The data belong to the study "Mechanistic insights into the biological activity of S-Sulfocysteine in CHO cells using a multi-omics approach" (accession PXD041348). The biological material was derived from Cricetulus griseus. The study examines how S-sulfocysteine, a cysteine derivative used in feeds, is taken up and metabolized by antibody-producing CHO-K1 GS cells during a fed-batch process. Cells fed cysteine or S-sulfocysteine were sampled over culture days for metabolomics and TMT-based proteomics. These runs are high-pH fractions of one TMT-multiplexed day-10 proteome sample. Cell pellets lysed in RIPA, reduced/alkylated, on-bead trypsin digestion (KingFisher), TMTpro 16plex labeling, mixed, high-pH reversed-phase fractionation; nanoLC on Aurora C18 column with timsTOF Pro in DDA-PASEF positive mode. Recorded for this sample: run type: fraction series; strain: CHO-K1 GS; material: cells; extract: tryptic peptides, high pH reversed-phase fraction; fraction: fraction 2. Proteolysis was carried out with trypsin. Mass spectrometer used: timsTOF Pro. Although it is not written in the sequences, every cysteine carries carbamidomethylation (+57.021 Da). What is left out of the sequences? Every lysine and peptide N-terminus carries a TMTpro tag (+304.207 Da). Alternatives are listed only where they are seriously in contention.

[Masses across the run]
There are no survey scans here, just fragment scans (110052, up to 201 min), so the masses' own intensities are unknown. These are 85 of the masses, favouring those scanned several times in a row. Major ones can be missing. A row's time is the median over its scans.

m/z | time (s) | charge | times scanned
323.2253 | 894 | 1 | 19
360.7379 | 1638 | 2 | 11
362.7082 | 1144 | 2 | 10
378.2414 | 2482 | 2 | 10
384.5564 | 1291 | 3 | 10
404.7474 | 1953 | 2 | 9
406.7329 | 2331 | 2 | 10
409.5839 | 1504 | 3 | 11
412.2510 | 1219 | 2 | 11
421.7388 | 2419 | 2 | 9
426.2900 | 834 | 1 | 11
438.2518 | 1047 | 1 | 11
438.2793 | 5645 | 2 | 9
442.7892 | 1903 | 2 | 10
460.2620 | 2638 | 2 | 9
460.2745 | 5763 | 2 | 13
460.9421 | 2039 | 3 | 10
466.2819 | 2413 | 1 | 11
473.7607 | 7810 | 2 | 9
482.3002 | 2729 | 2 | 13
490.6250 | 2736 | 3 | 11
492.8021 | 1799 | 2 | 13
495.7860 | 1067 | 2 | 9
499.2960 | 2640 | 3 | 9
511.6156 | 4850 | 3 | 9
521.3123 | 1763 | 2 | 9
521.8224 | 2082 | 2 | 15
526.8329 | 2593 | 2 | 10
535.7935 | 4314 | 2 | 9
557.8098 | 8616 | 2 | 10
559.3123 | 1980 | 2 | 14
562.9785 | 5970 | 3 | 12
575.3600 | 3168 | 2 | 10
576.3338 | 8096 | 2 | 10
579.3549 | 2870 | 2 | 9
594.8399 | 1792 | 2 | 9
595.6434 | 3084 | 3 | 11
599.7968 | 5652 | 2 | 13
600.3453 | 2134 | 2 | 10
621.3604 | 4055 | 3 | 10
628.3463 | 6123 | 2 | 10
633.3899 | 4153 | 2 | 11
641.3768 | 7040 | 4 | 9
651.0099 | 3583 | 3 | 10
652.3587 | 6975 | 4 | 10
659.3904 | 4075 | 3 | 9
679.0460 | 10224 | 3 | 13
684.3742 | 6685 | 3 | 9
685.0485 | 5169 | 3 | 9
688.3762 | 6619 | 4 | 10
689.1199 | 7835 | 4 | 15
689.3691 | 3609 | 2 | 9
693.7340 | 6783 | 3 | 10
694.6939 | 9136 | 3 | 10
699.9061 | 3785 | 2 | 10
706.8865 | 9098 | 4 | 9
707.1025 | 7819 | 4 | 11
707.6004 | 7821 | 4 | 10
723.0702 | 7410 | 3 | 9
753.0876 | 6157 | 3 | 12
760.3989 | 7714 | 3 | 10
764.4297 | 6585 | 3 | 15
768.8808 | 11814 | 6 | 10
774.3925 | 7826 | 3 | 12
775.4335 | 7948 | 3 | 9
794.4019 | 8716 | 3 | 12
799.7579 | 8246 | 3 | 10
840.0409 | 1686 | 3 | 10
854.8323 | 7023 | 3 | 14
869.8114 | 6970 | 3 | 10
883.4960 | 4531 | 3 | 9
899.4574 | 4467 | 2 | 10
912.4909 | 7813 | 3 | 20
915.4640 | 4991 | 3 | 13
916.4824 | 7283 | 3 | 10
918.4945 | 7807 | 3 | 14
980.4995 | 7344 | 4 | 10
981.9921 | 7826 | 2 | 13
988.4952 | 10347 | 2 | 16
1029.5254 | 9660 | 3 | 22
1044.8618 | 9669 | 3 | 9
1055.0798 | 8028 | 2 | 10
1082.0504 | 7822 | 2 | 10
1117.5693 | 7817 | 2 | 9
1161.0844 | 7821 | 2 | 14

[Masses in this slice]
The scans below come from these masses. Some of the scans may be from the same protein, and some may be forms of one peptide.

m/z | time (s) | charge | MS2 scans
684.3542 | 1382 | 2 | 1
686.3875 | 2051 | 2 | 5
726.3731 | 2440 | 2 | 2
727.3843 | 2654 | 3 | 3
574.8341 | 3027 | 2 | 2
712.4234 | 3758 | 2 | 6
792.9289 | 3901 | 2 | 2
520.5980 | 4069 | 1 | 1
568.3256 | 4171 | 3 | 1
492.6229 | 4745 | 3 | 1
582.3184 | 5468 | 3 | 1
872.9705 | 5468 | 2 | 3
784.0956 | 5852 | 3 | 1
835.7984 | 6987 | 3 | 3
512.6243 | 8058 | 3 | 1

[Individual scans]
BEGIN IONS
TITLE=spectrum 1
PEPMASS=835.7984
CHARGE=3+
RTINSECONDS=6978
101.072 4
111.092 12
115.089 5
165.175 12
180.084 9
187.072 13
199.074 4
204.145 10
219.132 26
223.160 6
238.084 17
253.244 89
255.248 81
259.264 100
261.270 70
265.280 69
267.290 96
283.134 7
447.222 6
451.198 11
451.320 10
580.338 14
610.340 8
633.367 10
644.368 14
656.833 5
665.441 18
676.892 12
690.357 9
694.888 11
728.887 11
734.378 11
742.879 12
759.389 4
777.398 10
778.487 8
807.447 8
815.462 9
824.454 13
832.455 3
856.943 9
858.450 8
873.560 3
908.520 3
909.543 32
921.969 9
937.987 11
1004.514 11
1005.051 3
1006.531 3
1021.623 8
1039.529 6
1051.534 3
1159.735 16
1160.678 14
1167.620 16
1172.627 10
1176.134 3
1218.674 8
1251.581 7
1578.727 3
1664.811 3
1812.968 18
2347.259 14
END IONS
Proposed peptide: AAQDSVQLTEHLDQLTK (90%)
From: Niban apoptosis regulator 1 (Niban1, G3H9S0)
Matched peaks:
m/z 451.320: y1
m/z 665.441: y3
m/z 908.520: y5
m/z 1021.623: y6
m/z 644.368: y8(2+)
m/z 694.888: y9(2+)
m/z 815.462: y11(2+)
m/z 777.398: b5
m/z 1004.514: b7
m/z 1218.674: b9
m/z 742.879: b11(2+)
m/z 856.943: b13(2+)
m/z 759.389: b5-H2O
m/z 858.450: b6-H2O
m/z 734.378: b11-NH3(2+)
m/z 101.072: imm Q

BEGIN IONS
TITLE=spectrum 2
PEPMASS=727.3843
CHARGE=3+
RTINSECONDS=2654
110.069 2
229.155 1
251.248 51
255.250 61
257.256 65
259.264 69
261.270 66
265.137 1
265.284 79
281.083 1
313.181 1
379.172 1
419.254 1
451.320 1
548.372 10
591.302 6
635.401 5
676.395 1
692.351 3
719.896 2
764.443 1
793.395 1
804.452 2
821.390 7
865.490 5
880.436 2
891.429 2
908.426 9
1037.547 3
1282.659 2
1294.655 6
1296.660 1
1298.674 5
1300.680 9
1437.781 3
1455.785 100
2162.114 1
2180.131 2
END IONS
Proposed peptide: TAQAQSPADHSTETK (60%)
From: Serine/threonine-protein kinase OSR1 (Oxsr1, A0A8C2QJ34), if the peptide is right
Matched peaks:
m/z 451.320: y1
m/z 676.395: b4
m/z 804.452: b5
m/z 764.443: y4-H2O
m/z 1294.655: b10-NH3
m/z 2180.131: prec
m/z 110.069: imm H

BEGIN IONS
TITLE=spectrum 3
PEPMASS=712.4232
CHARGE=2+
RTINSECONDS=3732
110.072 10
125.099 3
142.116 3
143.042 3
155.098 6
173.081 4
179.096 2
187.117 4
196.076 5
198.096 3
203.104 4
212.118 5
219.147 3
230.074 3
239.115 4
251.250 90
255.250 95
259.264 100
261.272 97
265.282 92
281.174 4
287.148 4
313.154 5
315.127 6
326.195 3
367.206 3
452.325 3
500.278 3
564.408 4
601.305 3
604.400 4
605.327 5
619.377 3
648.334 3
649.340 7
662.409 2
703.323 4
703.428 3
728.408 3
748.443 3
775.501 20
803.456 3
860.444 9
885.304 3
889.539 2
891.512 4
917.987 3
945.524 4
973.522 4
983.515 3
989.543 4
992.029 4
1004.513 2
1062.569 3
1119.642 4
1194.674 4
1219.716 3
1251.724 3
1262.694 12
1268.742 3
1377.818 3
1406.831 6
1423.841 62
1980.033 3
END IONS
Proposed peptide: TENPNIK (85%)
From: Helicase-like transcription factor (Hltf, A0A8C2LVD8)
Matched peaks:
m/z 564.408: y2
m/z 775.501: y4
m/z 889.539: y5
m/z 649.340: b3
m/z 860.444: b5
m/z 973.522: b6
m/z 703.428: prec-H2O(2+)
m/z 1423.841: prec

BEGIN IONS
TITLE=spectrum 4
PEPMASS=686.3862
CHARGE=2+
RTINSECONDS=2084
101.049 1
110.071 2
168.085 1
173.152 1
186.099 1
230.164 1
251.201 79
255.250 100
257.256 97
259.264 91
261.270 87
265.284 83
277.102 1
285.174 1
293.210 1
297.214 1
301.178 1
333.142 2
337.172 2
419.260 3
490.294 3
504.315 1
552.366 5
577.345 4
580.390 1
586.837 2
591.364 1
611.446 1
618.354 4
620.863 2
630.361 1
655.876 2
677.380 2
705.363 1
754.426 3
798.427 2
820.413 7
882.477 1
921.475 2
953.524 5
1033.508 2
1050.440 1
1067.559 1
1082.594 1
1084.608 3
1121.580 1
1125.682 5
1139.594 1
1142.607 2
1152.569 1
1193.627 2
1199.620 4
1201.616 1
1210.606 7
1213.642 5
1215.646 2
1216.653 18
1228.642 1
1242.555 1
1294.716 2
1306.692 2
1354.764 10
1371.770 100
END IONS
Proposed peptide: NAQSDTK (90%)
From: Helicase-like transcription factor (Hltf, A0A8C2LVD8)
Matched peaks:
m/z 552.366: y2
m/z 754.426: y4
m/z 882.477: y5
m/z 953.524: y6
m/z 419.260: b1
m/z 490.294: b2
m/z 618.354: b3
m/z 820.413: b5
m/z 677.380: prec-H2O(2+)
m/z 1371.770: prec

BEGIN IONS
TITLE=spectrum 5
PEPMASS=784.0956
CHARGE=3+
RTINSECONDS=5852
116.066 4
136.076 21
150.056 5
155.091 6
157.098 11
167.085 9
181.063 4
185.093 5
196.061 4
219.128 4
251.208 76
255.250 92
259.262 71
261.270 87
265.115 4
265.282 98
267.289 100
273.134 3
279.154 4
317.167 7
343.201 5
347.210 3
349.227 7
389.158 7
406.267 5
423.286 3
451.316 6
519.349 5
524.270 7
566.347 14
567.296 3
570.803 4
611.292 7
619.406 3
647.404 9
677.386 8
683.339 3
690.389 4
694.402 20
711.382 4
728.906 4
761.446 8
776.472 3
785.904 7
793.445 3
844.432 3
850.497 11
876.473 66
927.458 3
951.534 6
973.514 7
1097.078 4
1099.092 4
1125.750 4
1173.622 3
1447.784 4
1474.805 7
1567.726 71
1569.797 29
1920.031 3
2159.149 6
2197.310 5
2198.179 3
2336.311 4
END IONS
Proposed peptide: TLQNDPPSLETGVQDK (99%)
From: Serine/threonine-protein kinase OSR1 (Oxsr1, A0A8C2QJ34)
Matched peaks:
m/z 451.316: y1
m/z 566.347: y2
m/z 694.402: y3
m/z 850.497: y5
m/z 951.534: y6
m/z 1474.805: y11
m/z 406.267: b1
m/z 519.349: b2
m/z 647.404: b3
m/z 761.446: b4
m/z 876.473: b5
m/z 973.514: b6
m/z 677.386: y3-NH3
m/z 728.906: y11-H2O(2+)
m/z 619.406: a3

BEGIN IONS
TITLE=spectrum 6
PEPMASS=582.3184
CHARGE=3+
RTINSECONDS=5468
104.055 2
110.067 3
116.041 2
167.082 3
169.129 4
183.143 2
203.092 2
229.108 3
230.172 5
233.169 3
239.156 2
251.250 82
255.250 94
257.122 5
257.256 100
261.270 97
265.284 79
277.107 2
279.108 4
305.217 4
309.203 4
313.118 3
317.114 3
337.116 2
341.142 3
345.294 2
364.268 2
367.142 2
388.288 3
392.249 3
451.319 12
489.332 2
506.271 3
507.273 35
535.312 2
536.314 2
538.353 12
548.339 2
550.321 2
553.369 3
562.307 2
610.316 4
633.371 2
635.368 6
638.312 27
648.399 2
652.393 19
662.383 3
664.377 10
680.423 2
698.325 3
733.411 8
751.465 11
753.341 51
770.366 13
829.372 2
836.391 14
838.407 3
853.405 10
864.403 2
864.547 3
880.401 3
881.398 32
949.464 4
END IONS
Proposed peptide: SDMDQIVNSK (99%)
From: Niban apoptosis regulator 1 (Niban1, G3H9S0)
Matched peaks:
m/z 451.319: y1
m/z 538.353: y2
m/z 652.393: y3
m/z 751.465: y4
m/z 864.547: y5
m/z 392.249: b1
m/z 507.273: b2
m/z 638.312: b3
m/z 753.341: b4
m/z 881.398: b5
m/z 635.368: y3-NH3
m/z 610.316: a3
m/z 853.405: a5
m/z 104.055: imm M
m/z 305.217: cleaved tag

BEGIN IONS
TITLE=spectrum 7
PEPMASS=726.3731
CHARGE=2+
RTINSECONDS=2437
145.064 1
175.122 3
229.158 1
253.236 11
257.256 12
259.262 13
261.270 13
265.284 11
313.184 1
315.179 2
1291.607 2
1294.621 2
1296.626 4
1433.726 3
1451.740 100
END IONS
Proposed peptide: SGPSGGLGGSESR (60%)
From: Centromere protein V (Cenpv, A0A8C2M1X8), if the peptide is right
Matched peaks:
m/z 175.122: y1
m/z 1451.740: prec

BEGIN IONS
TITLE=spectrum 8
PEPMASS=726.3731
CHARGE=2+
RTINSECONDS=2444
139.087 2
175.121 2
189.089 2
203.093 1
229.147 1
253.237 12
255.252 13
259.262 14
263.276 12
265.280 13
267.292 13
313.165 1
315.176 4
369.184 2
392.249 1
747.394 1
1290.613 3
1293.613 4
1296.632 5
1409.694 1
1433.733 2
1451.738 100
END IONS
Proposed peptide: SGPSGGLGGSESR (90%)
From: Centromere protein V (Cenpv, A0A8C2M1X8)
Matched peaks:
m/z 175.121: y1
m/z 392.249: b1
m/z 747.394: b6
m/z 1451.738: prec

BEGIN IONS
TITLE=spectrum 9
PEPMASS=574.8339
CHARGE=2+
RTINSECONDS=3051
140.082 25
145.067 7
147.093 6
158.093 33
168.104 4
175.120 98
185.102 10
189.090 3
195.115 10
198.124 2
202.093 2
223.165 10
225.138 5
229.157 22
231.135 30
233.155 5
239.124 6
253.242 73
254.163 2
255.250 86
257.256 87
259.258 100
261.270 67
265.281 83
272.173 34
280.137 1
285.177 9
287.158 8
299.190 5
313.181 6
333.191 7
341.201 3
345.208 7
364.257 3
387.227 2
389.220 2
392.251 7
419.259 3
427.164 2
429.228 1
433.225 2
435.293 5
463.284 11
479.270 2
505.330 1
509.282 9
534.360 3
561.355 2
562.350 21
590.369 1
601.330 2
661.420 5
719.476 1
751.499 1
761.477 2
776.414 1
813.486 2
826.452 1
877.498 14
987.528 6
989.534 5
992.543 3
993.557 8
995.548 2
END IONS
Proposed peptide: SAVVTDPR (98%)
From: Centromere protein V (Cenpv, A0A8C2M1X8)
Matched peaks:
m/z 175.120: y1
m/z 272.173: y2
m/z 392.251: b1
m/z 463.284: b2
m/z 562.350: b3
m/z 661.420: b4
m/z 877.498: b6
m/z 158.093: y1-NH3
m/z 254.163: y2-H2O
m/z 364.257: a1
m/z 435.293: a2
m/z 534.360: a3

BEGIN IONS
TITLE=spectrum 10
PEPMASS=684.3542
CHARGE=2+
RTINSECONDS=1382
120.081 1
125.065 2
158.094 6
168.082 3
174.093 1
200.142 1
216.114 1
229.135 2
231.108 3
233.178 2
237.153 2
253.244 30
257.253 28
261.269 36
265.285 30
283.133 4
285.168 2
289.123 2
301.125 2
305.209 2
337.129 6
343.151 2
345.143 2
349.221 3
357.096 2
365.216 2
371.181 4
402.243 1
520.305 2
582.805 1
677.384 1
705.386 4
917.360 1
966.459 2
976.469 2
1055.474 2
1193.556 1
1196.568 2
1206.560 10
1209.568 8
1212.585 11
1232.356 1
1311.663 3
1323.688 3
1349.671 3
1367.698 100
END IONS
Proposed peptide: SQGQCTQVR (55%)
From: Small ribosomal subunit protein eS28 (Rps28, G3I5R2), if the peptide is right
Matched peaks:
m/z 402.243: y3
m/z 976.469: y8
m/z 520.305: b2
m/z 705.386: b4
m/z 966.459: b6
m/z 158.094: y1-NH3
m/z 1367.698: prec

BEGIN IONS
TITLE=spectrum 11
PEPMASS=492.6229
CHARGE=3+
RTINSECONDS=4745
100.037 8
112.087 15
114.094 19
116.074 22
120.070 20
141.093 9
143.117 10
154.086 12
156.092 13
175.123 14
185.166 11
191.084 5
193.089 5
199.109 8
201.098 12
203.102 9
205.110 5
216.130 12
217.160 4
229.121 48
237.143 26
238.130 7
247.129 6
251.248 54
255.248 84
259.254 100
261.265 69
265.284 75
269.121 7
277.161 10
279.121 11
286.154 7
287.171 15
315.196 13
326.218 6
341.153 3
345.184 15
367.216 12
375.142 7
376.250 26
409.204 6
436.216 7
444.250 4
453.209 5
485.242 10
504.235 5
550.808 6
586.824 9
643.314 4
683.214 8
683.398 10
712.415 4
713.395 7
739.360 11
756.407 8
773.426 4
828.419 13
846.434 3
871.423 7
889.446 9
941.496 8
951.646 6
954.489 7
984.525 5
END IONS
Proposed peptide: AVLDLEAERR (30%)
From: Helicase-like transcription factor (Hltf, A0A8C2LVD8), if the peptide is right
Matched peaks:
m/z 773.426: y6
m/z 550.808: y9(2+)
m/z 376.250: b1
m/z 643.314: y5-NH3
m/z 756.407: y6-NH3
m/z 871.423: y7-NH3
m/z 436.216: y7-NH3(2+)
m/z 984.525: y8-NH3
m/z 112.087: imm R-NH3

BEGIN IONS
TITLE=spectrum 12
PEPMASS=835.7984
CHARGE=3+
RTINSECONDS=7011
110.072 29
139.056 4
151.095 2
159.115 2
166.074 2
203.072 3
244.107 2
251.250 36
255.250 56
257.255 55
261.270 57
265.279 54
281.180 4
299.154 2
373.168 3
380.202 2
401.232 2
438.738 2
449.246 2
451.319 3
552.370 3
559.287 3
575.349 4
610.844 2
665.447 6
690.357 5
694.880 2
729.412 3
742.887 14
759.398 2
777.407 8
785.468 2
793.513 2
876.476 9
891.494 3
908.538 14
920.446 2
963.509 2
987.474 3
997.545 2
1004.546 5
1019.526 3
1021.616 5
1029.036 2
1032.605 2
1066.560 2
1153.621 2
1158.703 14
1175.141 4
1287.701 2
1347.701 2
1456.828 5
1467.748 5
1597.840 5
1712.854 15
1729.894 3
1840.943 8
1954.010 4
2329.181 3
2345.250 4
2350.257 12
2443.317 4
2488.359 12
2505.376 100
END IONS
Same precursor as scan 1. Shared peaks include scan 1's b5, b11(2+), y1, y3, y5, y6 and y9(2+).
Proposed peptide: AAQDSVQLTEHLDQLTK (99%)
From: Niban apoptosis regulator 1 (Niban1, G3H9S0)
Matched peaks:
m/z 451.319: y1
m/z 552.370: y2
m/z 665.447: y3
m/z 793.513: y4
m/z 908.538: y5
m/z 1021.616: y6
m/z 1158.703: y7
m/z 1287.701: y8
m/z 694.880: y9(2+)
m/z 575.349: b3
m/z 777.407: b5
m/z 876.476: b6
m/z 1004.546: b7
m/z 1347.701: b10
m/z 742.887: b11(2+)
m/z 1597.840: b12
m/z 1712.854: b13
m/z 1840.943: b14
m/z 1954.010: b15
m/z 891.494: y5-NH3
m/z 759.398: b5-H2O
m/z 1467.748: b11-NH3
m/z 1019.526: b16-NH3(2+)
m/z 2505.376: prec
m/z 110.072: imm H

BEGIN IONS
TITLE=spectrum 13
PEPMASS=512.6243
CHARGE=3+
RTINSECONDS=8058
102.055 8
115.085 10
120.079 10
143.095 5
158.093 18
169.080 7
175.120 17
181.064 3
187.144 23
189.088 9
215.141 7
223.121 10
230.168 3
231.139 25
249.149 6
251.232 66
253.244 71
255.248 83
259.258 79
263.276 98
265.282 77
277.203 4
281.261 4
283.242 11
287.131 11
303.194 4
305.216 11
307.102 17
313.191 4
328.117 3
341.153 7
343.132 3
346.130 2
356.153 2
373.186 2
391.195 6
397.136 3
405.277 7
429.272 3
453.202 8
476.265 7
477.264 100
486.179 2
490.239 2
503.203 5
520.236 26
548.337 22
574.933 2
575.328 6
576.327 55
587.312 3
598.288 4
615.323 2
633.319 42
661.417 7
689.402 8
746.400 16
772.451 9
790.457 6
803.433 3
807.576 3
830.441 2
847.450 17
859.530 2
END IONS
Proposed peptide: GDVLTLLESER (99%)
From: Small ribosomal subunit protein eS28 (Rps28, G3I5R2)
Matched peaks:
m/z 175.120: y1
m/z 391.195: y3
m/z 520.236: y4
m/z 633.319: y5
m/z 746.400: y6
m/z 847.450: y7
m/z 477.264: b2
m/z 576.327: b3
m/z 689.402: b4
m/z 790.457: b5
m/z 158.093: y1-NH3
m/z 287.131: y2-NH3
m/z 373.186: y3-H2O
m/z 503.203: y4-NH3
m/z 830.441: y7-NH3
m/z 772.451: b5-H2O
m/z 548.337: a3
m/z 661.417: a4
m/z 102.055: imm E
m/z 305.216: cleaved tag

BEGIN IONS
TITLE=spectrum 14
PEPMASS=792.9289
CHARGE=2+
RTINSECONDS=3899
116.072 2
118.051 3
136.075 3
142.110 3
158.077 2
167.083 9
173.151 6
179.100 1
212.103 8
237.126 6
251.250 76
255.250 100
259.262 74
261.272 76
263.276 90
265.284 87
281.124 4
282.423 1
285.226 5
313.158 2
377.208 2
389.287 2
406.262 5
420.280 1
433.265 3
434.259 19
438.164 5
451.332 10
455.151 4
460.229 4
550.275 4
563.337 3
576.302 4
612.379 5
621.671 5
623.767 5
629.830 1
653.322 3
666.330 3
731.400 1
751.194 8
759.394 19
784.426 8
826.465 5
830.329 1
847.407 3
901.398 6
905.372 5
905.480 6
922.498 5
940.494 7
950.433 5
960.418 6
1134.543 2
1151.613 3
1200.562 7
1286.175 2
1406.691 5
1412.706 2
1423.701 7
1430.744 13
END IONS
Proposed peptide: EPNNPYDK (90%)
From: Helicase-like transcription factor (Hltf, A0A8C2LVD8)
Matched peaks:
m/z 826.465: y4
m/z 940.494: y5
m/z 1151.613: y7
m/z 576.302: y7(2+)
m/z 434.259: b1
m/z 759.394: b4
m/z 1134.543: b7
m/z 922.498: y5-H2O
m/z 406.262: a1
m/z 731.400: a4
m/z 784.426: prec-NH3(2+)
m/z 136.075: imm Y

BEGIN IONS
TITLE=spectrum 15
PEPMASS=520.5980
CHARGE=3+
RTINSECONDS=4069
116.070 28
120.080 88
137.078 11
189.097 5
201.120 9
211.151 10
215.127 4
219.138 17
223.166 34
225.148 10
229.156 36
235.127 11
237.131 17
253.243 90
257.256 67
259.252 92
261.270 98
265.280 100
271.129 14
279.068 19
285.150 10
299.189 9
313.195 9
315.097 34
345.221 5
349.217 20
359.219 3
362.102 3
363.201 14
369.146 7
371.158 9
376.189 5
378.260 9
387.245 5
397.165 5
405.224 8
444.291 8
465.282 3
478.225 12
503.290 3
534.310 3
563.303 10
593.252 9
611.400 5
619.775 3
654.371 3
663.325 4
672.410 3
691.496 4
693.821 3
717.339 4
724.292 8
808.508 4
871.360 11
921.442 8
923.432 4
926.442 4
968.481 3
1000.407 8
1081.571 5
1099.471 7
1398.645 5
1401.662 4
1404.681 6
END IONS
Proposed peptide: RVEFMDDTSR (98%)
From: Small ribosomal subunit protein eS28 (Rps28, G3I5R2)
Matched peaks:
m/z 363.201: y3
m/z 478.225: y4
m/z 593.252: y5
m/z 724.292: y6
m/z 871.360: y7
m/z 1000.407: y8
m/z 1099.471: y9
m/z 120.080: imm F

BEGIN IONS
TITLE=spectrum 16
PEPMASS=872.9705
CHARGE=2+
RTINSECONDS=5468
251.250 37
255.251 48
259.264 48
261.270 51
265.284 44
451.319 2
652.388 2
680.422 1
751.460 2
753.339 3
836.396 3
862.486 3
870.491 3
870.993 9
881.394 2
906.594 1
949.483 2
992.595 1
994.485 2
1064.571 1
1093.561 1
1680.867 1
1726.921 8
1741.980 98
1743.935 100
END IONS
Same neutral mass as scan 6, at another charge and at about the same time. The peaks in common include that scan's b4, b5, y1, y3 and y4.
Proposed peptide: SDMDQIVNSK (90%)
From: Niban apoptosis regulator 1 (Niban1, G3H9S0)
Matched peaks:
m/z 451.319: y1
m/z 652.388: y3
m/z 751.460: y4
m/z 992.595: y6
m/z 753.339: b4
m/z 881.394: b5
m/z 994.485: b6
m/z 1093.561: b7
Looks chimeric with: TEEGDLLQTK, 2+, precursor 871.49. Ions: y3 680.422, b5 836.396, y5 906.594, b6 949.483

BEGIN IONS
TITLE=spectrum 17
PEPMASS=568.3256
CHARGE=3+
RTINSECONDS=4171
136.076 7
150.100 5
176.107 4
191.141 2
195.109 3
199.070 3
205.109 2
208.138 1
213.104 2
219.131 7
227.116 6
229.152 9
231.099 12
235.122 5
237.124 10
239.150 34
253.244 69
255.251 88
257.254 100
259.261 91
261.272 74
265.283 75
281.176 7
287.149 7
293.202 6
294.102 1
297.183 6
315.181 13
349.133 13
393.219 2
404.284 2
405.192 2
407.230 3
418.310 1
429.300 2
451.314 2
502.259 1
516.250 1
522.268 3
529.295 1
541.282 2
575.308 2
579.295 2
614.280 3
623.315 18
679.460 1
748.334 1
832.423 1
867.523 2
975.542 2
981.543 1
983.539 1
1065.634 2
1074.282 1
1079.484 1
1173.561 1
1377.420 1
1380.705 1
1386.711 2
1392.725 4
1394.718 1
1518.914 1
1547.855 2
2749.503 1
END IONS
Proposed peptide: VKEDTEFAR (90%)
From: Helicase-like transcription factor (Hltf, A0A8C2LVD8)
Matched peaks:
m/z 393.219: y3
m/z 522.268: y4
m/z 623.315: y5
m/z 404.284: b1

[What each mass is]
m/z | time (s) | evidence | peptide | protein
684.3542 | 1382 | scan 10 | SQGQCTQVR (uncertain) | Rps28, if the peptide is right
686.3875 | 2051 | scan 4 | NAQSDTK | Hltf
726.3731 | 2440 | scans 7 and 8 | SGPSGGLGGSESR | Cenpv
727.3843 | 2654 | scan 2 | TAQAQSPADHSTETK (uncertain) | Oxsr1, if the peptide is right
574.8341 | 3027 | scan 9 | SAVVTDPR | Cenpv
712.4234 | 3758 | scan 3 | TENPNIK | Hltf
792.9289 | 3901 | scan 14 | EPNNPYDK | Hltf
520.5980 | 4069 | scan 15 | RVEFMDDTSR | Rps28
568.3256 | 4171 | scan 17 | VKEDTEFAR | Hltf
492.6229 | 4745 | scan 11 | AVLDLEAERR (only a guess) | Hltf, if the peptide is right
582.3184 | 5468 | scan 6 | SDMDQIVNSK | Niban1
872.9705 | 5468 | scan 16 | SDMDQIVNSK | Niban1
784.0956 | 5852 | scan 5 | TLQNDPPSLETGVQDK | Oxsr1
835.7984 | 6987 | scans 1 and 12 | AAQDSVQLTEHLDQLTK | Niban1
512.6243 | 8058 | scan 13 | GDVLTLLESER | Rps28

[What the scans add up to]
- Scans 1, 6, 12 and 16: 2 peptides of Niban apoptosis regulator 1 (Niban1, G3H9S0). These scans cover residues 310-319 and 381-397 of its 930 residues.
- Scans 3, 4, 14 and 17: 4 peptides of Helicase-like transcription factor (Hltf, A0A8C2LVD8). These scans cover residues 88-95, 416-422, 431-439 and 844-850 of its 1006 residues. Scan 11 may belong here too.
- Scans 8 and 9: 2 peptides of Centromere protein V (Cenpv, A0A8C2M1X8). These scans cover residues 6-13 and 18-30 of its 251 residues. Scan 7 may belong here too.
- Scans 13 and 15: 2 peptides of Small ribosomal subunit protein eS28 (Rps28, G3I5R2). These scans cover residues 31-40 and 53-63 of its 69 residues. Scan 10 may belong here too.